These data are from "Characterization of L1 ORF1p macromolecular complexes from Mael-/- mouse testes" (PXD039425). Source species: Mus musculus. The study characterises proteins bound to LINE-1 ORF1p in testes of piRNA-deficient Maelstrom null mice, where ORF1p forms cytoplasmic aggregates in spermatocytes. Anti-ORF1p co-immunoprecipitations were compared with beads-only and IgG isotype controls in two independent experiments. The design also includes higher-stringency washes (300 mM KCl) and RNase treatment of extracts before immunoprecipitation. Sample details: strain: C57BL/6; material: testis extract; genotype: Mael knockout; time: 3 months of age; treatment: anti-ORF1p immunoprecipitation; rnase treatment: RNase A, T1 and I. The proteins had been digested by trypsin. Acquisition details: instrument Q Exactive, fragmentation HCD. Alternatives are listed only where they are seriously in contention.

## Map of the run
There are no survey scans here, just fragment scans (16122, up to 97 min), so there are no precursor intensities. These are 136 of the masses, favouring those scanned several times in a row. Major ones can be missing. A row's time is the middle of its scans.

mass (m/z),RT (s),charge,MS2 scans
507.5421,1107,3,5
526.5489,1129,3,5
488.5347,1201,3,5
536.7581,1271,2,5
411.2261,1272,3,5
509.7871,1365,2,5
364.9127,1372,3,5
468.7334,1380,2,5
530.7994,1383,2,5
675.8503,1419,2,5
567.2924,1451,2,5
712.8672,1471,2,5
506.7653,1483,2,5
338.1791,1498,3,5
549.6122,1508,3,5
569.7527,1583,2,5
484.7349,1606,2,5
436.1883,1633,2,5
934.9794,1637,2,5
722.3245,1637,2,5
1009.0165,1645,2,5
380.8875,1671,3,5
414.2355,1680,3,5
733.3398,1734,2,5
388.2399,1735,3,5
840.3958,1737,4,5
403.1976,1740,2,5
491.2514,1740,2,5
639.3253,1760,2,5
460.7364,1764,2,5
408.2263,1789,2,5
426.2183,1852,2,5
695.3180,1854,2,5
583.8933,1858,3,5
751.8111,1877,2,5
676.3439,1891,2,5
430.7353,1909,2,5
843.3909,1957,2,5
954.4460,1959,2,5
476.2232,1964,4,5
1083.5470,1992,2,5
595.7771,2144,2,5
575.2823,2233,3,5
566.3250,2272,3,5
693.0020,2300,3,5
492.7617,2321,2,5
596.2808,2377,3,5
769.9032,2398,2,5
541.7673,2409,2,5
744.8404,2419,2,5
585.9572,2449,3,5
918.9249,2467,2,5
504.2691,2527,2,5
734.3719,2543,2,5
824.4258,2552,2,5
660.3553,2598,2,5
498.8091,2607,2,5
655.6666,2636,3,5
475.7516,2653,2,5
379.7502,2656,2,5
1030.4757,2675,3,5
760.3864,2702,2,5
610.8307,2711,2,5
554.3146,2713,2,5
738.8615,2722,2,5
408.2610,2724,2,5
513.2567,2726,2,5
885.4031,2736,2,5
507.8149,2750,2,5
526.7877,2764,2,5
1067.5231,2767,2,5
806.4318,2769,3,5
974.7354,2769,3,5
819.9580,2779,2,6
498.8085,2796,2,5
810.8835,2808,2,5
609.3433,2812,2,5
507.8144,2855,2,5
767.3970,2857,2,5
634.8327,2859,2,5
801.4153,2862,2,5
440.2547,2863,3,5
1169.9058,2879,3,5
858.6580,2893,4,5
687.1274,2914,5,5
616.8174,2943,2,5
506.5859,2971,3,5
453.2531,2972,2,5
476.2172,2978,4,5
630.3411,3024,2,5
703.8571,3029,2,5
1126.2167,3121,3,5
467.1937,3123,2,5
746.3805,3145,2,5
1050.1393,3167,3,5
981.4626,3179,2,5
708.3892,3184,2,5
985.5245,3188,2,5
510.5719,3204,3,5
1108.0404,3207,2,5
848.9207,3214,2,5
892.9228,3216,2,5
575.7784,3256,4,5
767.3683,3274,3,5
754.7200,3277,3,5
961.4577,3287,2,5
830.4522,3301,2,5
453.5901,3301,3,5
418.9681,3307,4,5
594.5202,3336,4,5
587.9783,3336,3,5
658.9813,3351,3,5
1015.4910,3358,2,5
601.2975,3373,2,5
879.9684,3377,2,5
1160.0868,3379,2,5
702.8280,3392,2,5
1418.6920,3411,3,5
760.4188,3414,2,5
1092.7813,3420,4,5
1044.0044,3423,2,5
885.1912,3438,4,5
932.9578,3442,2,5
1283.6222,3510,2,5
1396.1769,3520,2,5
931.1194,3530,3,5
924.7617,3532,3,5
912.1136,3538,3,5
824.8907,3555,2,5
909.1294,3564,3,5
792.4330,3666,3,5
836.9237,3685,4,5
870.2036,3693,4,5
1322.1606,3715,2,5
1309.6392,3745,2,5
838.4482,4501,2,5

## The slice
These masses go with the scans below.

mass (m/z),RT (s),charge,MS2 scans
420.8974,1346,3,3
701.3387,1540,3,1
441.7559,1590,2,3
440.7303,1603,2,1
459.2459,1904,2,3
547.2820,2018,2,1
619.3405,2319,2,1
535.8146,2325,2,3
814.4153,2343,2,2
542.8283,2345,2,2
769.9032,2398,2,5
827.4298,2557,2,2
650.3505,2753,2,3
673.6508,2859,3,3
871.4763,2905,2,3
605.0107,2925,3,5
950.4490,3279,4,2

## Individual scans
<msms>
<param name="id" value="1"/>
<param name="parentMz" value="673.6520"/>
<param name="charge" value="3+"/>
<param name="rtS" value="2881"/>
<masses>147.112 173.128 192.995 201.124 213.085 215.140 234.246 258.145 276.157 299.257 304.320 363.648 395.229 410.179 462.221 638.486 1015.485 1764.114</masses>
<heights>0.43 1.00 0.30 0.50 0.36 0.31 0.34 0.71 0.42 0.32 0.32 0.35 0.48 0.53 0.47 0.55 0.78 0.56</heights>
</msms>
Identified fragments: -
Proposed peptide: none found

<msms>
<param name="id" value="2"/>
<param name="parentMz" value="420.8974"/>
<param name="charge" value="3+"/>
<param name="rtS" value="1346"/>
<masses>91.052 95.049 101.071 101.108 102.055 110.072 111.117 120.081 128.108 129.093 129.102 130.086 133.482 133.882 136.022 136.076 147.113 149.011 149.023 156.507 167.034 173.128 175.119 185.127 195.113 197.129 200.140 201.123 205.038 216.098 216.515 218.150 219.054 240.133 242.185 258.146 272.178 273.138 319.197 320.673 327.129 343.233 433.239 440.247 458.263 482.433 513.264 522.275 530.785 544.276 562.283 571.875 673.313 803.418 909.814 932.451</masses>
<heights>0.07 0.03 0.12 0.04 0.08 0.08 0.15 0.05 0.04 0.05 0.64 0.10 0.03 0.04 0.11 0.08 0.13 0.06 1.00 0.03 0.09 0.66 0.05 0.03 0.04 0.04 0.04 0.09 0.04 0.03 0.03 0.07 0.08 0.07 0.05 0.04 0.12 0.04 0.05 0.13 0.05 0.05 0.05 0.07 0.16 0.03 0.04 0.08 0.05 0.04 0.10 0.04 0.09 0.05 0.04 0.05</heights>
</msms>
Identified fragments: 101.071 (Q immonium); 101.108 (K immonium); 102.055 (E immonium); 129.102 (y1-H2O); 130.086 (y1-NH3); 147.113 (y1); 173.128 (a2); 200.140 (y2-H2O); 201.123 (b2); 218.150 (y2); 319.197 (y3); 433.239 (y4); 440.247 (b4-H2O); 458.263 (b4); 513.264 (b9-H2O²⁺); 522.275 (b9²⁺); 530.785 (y9²⁺); 544.276 (y5-H2O); 562.283 (y5); 673.313 (y6-NH3); 803.418 (y7)
Proposed peptide: SLKEIQENTAK (prob. 0.99)

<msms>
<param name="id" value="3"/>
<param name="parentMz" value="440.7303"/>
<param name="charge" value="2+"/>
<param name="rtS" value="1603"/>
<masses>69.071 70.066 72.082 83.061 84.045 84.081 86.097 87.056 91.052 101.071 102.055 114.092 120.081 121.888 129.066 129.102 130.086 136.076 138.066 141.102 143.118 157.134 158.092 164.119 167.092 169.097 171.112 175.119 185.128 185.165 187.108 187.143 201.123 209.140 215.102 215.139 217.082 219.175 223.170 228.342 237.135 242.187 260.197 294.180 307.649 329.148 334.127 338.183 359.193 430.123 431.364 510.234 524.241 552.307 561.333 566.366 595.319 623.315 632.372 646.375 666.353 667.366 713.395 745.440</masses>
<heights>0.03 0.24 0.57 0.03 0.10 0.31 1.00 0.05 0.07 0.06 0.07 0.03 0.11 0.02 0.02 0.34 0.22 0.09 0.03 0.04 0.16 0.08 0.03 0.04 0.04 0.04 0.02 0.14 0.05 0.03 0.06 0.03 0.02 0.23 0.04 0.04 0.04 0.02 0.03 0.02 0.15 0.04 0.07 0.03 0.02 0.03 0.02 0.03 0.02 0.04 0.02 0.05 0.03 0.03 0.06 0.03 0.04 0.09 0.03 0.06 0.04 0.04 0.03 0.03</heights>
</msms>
Identified fragments: -
Proposed peptide: none found

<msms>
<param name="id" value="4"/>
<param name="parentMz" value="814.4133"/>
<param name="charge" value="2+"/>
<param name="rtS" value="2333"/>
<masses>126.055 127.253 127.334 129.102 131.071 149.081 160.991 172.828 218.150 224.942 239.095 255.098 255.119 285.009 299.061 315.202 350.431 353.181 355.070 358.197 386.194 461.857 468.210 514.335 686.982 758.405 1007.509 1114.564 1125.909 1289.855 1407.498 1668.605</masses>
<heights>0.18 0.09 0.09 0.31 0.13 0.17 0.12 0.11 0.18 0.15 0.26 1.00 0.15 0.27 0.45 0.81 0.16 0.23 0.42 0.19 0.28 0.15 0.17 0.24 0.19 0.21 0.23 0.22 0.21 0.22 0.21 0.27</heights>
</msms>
Identified fragments: 129.102 (y1-H2O); 218.150 (y2); 255.098 (b2-H2O); 315.202 (y3); 358.197 (a3); 386.194 (b3); 514.335 (y5); 758.405 (y7); 1114.564 (y10)
Proposed peptide: [Acetyl]-TELQQEVEDAKPAK (prob. 0.90)

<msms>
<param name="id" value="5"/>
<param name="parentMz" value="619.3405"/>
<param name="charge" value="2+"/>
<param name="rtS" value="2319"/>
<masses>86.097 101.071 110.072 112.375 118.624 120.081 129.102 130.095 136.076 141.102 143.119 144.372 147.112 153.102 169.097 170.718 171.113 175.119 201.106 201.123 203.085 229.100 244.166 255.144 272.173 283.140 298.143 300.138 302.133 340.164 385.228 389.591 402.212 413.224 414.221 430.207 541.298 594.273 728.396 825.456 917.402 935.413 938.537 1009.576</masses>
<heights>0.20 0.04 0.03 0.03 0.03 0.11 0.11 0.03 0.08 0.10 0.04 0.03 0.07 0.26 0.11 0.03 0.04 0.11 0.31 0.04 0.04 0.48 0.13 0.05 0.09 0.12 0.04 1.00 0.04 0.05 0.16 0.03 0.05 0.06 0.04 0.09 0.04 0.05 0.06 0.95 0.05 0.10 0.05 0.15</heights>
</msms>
Identified fragments: 86.097 (L/I immonium); 175.119 (y1); 201.106 (a2); 203.085 (int(MA)); 229.100 (b2); 255.144 (y2-NH3); 272.173 (y2); 300.138 (b3); 340.164 (int(PGNA)); 385.228 (a4); 413.224 (b4); 728.396 (y7); 825.456 (y8); 938.537 (y9); 1009.576 (y10)
Proposed peptide: PMAIPGNATIPR (prob. 0.99)

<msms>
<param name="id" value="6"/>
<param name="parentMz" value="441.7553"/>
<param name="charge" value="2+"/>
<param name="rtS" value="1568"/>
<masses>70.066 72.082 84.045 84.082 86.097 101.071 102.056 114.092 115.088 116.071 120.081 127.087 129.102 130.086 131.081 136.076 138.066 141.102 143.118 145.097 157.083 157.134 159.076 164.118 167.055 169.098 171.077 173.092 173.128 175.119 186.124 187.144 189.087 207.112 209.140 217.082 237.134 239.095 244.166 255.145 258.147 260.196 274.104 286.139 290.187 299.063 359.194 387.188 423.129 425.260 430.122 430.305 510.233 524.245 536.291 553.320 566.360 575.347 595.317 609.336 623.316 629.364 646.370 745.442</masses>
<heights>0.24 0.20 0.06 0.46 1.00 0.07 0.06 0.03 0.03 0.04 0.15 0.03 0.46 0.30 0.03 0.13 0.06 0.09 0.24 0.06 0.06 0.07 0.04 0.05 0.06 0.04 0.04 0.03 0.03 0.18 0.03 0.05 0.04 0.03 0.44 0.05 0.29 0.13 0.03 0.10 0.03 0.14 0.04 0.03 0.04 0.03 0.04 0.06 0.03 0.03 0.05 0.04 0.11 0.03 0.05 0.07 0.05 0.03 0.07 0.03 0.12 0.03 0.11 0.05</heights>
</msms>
Identified fragments: 72.082 (V immonium); 84.082 (K-NH3 immonium); 86.097 (L/I immonium); 129.102 (y1-H2O); 130.086 (y1-NH3); 189.087 (int(TD-CO)); 209.140 (a2); 217.082 (int(TD)); 237.134 (b2); 260.196 (y2); 274.104 (int(TDG)); 286.139 (int(DGL)); 387.188 (int(TDGL)); 430.305 (y4); 510.233 (b5); 595.317 (a6); 623.316 (b6); 646.370 (y6); 745.442 (y7)
Proposed peptide: HVTDGLLK (prob. 0.98)

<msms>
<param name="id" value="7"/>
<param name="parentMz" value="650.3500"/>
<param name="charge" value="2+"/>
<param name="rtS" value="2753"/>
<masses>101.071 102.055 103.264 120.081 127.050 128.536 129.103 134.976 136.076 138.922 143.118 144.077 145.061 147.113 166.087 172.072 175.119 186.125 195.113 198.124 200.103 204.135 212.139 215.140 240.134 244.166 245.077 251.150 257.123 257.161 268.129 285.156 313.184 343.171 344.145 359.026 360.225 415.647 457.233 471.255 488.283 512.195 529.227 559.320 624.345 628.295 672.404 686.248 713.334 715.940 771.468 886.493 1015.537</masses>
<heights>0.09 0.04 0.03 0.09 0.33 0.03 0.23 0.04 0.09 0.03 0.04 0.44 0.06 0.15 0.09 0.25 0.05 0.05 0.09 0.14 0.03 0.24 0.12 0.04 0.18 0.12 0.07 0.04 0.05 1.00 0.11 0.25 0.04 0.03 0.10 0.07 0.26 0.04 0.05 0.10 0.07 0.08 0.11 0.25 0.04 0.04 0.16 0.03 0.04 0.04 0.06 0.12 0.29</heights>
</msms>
Identified fragments: 101.071 (Q immonium); 102.055 (E immonium); 129.103 (y1-H2O); 144.077 (a1); 147.113 (y1); 172.072 (b1); 186.125 (y2-H2O); 200.103 (int(AQ)); 204.135 (y2); 245.077 (int(ED)); 257.123 (int(AQG)); 257.161 (a2); 268.129 (b2-NH3); 285.156 (b2); 344.145 (int(EDV)); 360.225 (y4); 457.233 (int(IEDV)); 471.255 (y5-NH3); 488.283 (y5); 512.195 (b4-NH3); 529.227 (b4); 559.320 (y6); 628.295 (b5); 672.404 (y7); 771.468 (y8); 886.493 (y9); 1015.537 (y10)
Proposed peptide: [Carbamidomethyl]-NIEDVIAQGVGK (prob. 0.85); other (prob. 0.15)

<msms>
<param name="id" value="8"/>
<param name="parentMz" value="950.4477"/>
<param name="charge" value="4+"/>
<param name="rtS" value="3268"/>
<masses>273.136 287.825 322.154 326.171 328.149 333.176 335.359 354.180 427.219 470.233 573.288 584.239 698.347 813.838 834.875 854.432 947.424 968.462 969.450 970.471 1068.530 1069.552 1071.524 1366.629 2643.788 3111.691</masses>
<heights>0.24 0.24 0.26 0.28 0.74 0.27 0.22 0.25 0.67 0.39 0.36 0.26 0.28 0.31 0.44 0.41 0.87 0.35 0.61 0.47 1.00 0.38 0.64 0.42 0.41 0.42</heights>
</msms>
Identified fragments: 326.171 (int(PEV)); 328.149 (b3); 333.176 (y3); 427.219 (b4); 470.233 (y4); 698.347 (y6); 854.432 (y8); 947.424 (b17²⁺); 969.450 (y9); 1068.530 (y10)
Proposed peptide: TPEVTC[Carbamidomethyl]VVVDVSHEDPEVQFNWYVDGVEVHN[Deamidated]AK (prob. 0.85); other (prob. 0.15)

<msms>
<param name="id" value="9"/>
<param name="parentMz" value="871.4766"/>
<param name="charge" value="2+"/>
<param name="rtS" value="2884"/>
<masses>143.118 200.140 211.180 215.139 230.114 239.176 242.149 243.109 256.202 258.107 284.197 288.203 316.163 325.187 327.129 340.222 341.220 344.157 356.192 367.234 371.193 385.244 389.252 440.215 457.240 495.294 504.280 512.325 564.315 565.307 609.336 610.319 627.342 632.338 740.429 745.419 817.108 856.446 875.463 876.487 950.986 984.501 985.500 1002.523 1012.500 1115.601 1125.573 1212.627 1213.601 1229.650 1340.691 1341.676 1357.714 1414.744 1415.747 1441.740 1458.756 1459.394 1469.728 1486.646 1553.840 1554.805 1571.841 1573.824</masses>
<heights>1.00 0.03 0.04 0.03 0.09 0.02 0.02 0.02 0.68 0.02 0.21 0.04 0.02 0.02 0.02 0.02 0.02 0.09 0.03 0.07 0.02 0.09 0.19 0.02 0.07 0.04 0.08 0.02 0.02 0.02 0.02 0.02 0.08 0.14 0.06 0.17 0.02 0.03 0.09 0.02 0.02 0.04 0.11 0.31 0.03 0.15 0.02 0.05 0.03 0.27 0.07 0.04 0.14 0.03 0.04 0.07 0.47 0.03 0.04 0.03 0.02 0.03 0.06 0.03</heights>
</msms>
Identified fragments: 143.118 (a1); 215.139 (int(LT)); 230.114 (int(TQ)); 242.149 (int(IQ)); 243.109 (int(QN)); 256.202 (a2); 258.107 (int(QE)); 284.197 (b2); 288.203 (y2); 344.157 (int(TQN)); 356.192 (int(QNI)); 367.234 (b3-H2O); 371.193 (int(IQE)); 385.244 (b3); 389.252 (y3); 457.240 (int(LTQN)); 495.294 (b4-H2O); 504.280 (y4); 609.336 (b5-H2O); 610.319 (b5-NH3); 627.342 (b5); 632.338 (y5); 740.429 (b6); 745.419 (y6); 856.446 (y7-H2O); 984.501 (y8-H2O); 985.500 (y8-NH3); 1002.523 (y8); 1115.601 (y9); 1212.627 (y10-NH3); 1229.650 (y10); 1340.691 (y11-NH3); 1357.714 (y11); 1441.740 (y12-NH3); 1458.756 (y12); 1553.840 (y13-H2O); 1554.805 (y13-NH3); 1571.841 (y13)
Proposed peptide: [Carbamidomethyl]-ILTQNIQEIQDTIR (prob. 0.75); other (prob. 0.25)

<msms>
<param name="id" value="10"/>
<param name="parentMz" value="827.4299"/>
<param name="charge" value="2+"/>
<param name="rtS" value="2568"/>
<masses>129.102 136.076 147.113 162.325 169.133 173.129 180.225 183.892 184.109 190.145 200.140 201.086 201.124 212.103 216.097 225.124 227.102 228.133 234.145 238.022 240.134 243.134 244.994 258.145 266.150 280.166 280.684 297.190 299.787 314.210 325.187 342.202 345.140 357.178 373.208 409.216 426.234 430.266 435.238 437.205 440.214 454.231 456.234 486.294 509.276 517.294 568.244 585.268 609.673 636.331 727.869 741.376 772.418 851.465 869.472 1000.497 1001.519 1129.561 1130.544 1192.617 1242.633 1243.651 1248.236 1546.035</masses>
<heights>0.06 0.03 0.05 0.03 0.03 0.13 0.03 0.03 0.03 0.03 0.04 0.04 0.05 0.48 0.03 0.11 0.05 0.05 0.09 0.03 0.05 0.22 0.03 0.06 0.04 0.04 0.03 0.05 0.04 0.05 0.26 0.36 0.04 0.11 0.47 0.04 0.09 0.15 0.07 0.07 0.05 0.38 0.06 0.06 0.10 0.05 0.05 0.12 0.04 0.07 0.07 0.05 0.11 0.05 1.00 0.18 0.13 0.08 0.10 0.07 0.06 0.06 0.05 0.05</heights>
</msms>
Identified fragments: 129.102 (y1-H2O); 147.113 (y1); 173.129 (a2); 201.124 (b2); 234.145 (y2); 266.150 (int(PPA)); 280.166 (b3-H2O); 325.187 (int(IPN)); 357.178 (int(NLE)); 426.234 (y9-H2O²⁺); 430.266 (y4); 435.238 (y9²⁺); 440.214 (int(PPASS)); 454.231 (int(PNLE)); 517.294 (y5); 585.268 (int(PNLEM)); 636.331 (b6-H2O); 772.418 (y8); 851.465 (y9-H2O); 869.472 (y9); 1129.561 (y11); 1242.633 (y12)
Proposed peptide: SIPNLEMPPASSPVSK (prob. 0.99)

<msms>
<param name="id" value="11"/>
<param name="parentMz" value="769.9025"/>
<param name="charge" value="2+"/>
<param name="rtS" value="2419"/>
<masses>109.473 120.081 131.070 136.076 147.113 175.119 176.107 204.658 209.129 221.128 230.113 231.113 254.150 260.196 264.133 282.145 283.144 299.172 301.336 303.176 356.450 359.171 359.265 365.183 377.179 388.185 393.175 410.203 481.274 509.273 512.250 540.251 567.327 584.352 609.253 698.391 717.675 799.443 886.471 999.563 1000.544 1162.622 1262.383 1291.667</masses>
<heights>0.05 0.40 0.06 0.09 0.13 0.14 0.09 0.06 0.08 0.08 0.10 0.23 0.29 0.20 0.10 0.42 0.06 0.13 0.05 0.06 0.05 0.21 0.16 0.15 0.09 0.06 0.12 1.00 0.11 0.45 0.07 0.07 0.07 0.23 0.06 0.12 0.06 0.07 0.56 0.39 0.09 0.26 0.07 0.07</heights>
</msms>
Identified fragments: 120.081 (F immonium); 136.076 (Y immonium); 175.119 (y1); 221.128 (a2); 230.113 (int(TQ)); 231.113 (b2-H2O); 303.176 (y2); 359.171 (b3-H2O); 377.179 (b3); 393.175 (int(TQY)); 512.250 (a4); 540.251 (b4); 567.327 (y5-NH3); 584.352 (y5); 698.391 (y6); 799.443 (y7); 886.471 (y8); 999.563 (y9); 1162.622 (y10)
Proposed peptide: FTQYLSTNPALQR (prob. 0.99)

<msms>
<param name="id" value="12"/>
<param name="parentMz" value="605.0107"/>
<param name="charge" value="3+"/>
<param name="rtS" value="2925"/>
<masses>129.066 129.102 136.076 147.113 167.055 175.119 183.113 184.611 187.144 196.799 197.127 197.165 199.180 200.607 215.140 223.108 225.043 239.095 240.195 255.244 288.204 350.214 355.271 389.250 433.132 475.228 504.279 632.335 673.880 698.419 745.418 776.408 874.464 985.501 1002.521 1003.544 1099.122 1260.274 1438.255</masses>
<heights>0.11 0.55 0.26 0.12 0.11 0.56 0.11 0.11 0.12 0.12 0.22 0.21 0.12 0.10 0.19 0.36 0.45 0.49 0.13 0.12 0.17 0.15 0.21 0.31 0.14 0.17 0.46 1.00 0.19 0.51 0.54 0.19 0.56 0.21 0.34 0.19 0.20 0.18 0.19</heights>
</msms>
Identified fragments: 175.119 (y1); 187.144 (int(LT-CO)); 197.127 (int(LT-H2O)); 215.140 (int(LT)); 288.204 (y2); 355.271 (b3); 389.250 (y3); 504.279 (y4); 632.335 (y5); 698.419 (b6); 745.418 (y6); 874.464 (y7); 985.501 (y8-NH3); 1002.521 (y8)
Proposed peptide: KILTQNIQEIQDTIR (prob. 0.99)

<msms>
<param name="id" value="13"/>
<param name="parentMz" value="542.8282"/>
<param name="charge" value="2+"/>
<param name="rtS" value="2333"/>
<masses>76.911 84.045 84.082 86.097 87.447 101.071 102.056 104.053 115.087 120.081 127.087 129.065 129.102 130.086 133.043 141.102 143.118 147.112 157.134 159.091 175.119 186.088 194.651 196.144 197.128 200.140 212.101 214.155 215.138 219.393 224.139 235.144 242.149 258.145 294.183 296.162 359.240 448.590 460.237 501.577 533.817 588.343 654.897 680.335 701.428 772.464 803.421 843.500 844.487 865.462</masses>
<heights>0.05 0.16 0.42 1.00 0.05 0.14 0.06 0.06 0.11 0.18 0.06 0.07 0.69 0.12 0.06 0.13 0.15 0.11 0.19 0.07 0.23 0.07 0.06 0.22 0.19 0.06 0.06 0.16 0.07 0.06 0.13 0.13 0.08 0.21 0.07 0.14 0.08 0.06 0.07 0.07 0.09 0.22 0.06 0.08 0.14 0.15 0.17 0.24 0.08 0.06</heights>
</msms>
Identified fragments: 84.045 (Q-NH3 immonium); 86.097 (L/I immonium); 101.071 (a1); 175.119 (y1); 214.155 (a2); 224.139 (b2-H2O); 242.149 (b2); 296.162 (b3-NH3); 359.240 (y3); 533.817 (prec-H2O²⁺); 588.343 (y5); 701.428 (y6); 772.464 (y7); 843.500 (y8)
Proposed peptide: QLAALTQAIR (prob. 0.99)

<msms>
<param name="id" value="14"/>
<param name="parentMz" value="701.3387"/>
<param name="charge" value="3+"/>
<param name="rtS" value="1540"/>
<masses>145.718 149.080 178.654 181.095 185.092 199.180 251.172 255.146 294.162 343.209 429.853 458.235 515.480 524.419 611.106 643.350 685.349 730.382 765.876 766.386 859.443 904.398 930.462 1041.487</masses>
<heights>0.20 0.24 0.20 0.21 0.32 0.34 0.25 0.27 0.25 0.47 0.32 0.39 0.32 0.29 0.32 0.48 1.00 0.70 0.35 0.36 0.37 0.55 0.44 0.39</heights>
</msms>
Identified fragments: 185.092 (b2); 643.350 (y5); 730.382 (y6); 765.876 (y14²⁺); 859.443 (y7); 930.462 (y8); 1041.487 (y9-H2O)
Proposed peptide: SPTAQSPTSSVEAESPDQKR (prob. 0.90)

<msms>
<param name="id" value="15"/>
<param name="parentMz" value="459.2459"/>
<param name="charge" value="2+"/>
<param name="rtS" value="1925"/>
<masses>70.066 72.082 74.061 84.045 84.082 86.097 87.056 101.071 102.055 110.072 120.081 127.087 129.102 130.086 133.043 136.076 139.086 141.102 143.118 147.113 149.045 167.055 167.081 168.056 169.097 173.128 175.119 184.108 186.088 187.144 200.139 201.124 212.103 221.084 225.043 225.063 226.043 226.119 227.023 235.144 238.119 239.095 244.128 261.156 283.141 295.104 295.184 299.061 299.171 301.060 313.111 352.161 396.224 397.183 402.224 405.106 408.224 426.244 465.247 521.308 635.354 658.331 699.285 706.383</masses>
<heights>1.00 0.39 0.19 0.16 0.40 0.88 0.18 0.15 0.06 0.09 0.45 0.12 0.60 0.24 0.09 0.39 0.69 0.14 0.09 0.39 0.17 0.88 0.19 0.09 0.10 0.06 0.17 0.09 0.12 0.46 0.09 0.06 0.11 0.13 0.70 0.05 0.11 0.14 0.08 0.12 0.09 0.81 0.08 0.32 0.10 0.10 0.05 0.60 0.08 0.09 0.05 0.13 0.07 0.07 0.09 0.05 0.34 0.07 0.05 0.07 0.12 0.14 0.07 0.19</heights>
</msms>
Identified fragments: 70.066 (P immonium); 84.082 (K-NH3 immonium); 86.097 (L/I immonium); 87.056 (a1); 120.081 (F immonium); 129.102 (y1-H2O); 130.086 (y1-NH3); 147.113 (y1); 184.108 (a2); 212.103 (b2); 244.128 (y2-NH3); 261.156 (y2); 283.141 (b3); 299.171 (int(ANI)); 396.224 (int(PANI)); 397.183 (b4); 402.224 (y7²⁺); 408.224 (y3); 521.308 (y4); 635.354 (y5); 706.383 (y6)
Proposed peptide: [Carbamidomethyl]-GPANIFNK (prob. 0.90)

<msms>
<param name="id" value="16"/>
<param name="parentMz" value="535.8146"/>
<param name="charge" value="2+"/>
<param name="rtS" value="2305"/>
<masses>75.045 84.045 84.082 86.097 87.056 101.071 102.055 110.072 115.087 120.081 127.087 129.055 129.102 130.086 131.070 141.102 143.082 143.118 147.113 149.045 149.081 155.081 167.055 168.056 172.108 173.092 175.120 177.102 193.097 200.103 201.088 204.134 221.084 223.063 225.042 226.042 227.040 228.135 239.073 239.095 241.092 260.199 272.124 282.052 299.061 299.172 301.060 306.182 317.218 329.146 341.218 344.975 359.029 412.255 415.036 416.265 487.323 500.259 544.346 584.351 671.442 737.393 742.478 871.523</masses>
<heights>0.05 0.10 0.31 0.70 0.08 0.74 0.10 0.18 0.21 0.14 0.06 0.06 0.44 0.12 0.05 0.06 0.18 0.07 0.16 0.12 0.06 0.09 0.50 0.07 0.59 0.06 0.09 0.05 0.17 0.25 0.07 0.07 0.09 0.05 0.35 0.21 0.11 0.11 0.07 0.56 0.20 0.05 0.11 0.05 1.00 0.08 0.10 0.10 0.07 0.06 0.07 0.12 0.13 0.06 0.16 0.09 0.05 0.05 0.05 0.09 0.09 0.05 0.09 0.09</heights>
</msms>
Identified fragments: 84.045 (E-H2O immonium); 84.082 (K-NH3 immonium); 86.097 (L/I immonium); 87.056 (N immonium); 101.071 (a1); 102.055 (E immonium); 129.102 (y1-H2O); 130.086 (y1-NH3); 147.113 (y1); 172.108 (a2); 200.103 (b2); 260.199 (y2); 272.124 (int(AEA)); 299.172 (int(AIN)); 329.146 (b3); 341.218 (int(INI)); 412.255 (int(AINI)); 487.323 (y4); 671.442 (y6); 742.478 (y7); 871.523 (y8)
Proposed peptide: [Carbamidomethyl]-AAEAAINILK (prob. 0.65); other (prob. 0.35)

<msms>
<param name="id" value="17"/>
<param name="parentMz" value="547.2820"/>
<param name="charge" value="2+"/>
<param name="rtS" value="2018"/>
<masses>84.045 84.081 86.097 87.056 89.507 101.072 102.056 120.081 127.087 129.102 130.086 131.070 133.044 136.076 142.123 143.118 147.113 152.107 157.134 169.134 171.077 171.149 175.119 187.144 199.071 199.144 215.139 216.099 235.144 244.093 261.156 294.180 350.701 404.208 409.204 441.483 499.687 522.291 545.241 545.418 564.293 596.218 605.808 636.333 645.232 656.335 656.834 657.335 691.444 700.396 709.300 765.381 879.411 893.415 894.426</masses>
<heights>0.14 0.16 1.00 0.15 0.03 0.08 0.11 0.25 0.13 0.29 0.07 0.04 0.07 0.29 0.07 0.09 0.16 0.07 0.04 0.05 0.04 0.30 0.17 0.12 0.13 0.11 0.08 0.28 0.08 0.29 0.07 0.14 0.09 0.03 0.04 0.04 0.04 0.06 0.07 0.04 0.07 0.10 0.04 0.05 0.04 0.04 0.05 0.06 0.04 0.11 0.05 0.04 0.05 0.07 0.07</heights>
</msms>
Identified fragments: 84.045 (E-H2O immonium); 84.081 (K-NH3 immonium); 86.097 (L/I immonium); 87.056 (N immonium); 102.056 (E immonium); 120.081 (F immonium); 129.102 (y1-H2O); 130.086 (y1-NH3); 147.113 (y1); 187.144 (a2); 215.139 (b2); 294.180 (y2); 409.204 (y3); 522.291 (y4); 636.333 (y5); 765.381 (y6); 879.411 (y7)
Proposed peptide: LTNENLDFK (prob. 0.99)

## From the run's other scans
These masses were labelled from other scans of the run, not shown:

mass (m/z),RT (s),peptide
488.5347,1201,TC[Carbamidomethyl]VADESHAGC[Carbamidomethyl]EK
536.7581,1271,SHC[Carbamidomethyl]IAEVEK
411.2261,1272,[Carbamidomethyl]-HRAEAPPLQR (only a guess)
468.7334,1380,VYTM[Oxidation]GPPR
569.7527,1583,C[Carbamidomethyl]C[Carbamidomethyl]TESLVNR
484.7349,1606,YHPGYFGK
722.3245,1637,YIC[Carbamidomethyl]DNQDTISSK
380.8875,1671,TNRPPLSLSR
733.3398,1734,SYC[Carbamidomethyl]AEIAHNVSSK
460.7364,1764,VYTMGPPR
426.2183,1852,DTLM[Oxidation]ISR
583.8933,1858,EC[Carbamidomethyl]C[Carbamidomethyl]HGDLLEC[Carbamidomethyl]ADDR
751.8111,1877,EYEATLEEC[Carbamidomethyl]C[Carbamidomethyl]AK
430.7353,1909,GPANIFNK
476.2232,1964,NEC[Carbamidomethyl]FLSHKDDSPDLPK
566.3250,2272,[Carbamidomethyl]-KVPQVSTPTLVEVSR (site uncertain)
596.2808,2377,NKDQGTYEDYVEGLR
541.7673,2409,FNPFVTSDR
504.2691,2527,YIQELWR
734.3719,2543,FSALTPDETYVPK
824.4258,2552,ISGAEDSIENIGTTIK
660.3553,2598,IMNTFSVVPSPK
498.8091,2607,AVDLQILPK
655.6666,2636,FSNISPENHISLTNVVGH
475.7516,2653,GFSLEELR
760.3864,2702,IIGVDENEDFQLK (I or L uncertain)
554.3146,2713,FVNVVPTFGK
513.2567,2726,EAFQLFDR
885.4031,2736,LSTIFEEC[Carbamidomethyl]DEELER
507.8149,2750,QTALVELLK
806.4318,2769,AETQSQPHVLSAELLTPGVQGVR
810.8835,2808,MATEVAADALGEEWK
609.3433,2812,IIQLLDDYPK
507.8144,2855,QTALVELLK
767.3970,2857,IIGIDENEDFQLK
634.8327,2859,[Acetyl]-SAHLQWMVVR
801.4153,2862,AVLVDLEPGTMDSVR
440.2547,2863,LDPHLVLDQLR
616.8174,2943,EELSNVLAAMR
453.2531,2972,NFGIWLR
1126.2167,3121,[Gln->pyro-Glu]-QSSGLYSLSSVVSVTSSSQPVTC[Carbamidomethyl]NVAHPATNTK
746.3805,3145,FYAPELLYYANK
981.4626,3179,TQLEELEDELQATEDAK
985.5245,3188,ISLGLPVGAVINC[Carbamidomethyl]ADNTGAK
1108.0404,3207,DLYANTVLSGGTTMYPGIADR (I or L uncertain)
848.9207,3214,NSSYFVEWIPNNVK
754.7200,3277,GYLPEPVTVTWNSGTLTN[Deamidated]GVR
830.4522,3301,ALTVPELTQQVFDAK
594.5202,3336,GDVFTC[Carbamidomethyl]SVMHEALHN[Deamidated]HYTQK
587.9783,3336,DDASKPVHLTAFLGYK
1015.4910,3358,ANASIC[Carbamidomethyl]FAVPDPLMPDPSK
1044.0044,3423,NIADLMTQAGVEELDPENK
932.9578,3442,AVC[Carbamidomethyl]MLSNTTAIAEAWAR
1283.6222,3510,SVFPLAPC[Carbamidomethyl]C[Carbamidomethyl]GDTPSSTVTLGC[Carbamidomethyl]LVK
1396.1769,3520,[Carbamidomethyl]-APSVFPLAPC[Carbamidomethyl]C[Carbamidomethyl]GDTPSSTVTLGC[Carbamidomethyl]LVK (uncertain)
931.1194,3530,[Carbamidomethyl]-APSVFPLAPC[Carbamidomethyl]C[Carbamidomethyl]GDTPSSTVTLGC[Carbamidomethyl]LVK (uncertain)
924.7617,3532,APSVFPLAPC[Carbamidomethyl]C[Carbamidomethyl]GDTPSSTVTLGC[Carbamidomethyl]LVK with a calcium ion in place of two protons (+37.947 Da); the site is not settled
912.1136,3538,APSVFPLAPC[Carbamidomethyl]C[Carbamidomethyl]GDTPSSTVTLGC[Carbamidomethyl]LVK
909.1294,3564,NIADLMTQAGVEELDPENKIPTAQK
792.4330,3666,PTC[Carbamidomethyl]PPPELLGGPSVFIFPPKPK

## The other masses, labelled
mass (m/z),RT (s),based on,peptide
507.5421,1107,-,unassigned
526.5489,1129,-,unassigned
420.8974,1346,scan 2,SLKEIQENTAK
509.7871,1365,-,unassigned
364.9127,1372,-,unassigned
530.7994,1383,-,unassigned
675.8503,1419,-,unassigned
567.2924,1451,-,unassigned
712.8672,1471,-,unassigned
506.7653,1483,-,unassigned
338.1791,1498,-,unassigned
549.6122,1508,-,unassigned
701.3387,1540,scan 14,SPTAQSPTSSVEAESPDQKR
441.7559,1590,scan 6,HVTDGLLK
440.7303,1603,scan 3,unassigned
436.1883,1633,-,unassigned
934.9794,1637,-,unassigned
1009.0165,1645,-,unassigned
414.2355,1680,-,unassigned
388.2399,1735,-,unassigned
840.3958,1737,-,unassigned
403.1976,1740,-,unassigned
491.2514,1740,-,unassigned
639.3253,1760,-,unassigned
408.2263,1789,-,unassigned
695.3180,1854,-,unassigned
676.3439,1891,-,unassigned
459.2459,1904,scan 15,[Carbamidomethyl]-GPANIFNK
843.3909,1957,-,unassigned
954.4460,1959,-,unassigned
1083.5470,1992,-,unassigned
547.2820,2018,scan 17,LTNENLDFK
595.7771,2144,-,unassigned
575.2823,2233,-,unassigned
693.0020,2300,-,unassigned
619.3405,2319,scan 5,PMAIPGNATIPR
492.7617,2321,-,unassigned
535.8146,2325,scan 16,[Carbamidomethyl]-AAEAAINILK (uncertain)
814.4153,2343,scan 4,[Acetyl]-TELQQEVEDAKPAK
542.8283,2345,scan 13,QLAALTQAIR
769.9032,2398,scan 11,FTQYLSTNPALQR
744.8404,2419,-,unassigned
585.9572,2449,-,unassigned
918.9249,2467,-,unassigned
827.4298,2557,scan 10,SIPNLEMPPASSPVSK
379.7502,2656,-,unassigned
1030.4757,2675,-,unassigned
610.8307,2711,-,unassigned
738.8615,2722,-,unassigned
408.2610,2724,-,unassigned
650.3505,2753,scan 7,[Carbamidomethyl]-NIEDVIAQGVGK
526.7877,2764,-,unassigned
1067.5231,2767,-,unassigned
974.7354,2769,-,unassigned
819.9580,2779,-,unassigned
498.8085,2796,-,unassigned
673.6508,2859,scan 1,unassigned
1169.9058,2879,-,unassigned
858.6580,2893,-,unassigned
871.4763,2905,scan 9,[Carbamidomethyl]-ILTQNIQEIQDTIR (uncertain)
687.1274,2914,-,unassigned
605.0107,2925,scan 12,KILTQNIQEIQDTIR
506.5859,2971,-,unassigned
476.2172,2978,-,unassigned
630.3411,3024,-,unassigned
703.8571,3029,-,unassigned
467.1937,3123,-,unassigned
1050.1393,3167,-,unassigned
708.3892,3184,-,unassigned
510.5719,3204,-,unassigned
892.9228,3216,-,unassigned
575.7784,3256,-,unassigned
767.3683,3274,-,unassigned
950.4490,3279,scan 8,TPEVTC[Carbamidomethyl]VVVDVSHEDPEVQFNWYVDGVEVHN[Deamidated]AK
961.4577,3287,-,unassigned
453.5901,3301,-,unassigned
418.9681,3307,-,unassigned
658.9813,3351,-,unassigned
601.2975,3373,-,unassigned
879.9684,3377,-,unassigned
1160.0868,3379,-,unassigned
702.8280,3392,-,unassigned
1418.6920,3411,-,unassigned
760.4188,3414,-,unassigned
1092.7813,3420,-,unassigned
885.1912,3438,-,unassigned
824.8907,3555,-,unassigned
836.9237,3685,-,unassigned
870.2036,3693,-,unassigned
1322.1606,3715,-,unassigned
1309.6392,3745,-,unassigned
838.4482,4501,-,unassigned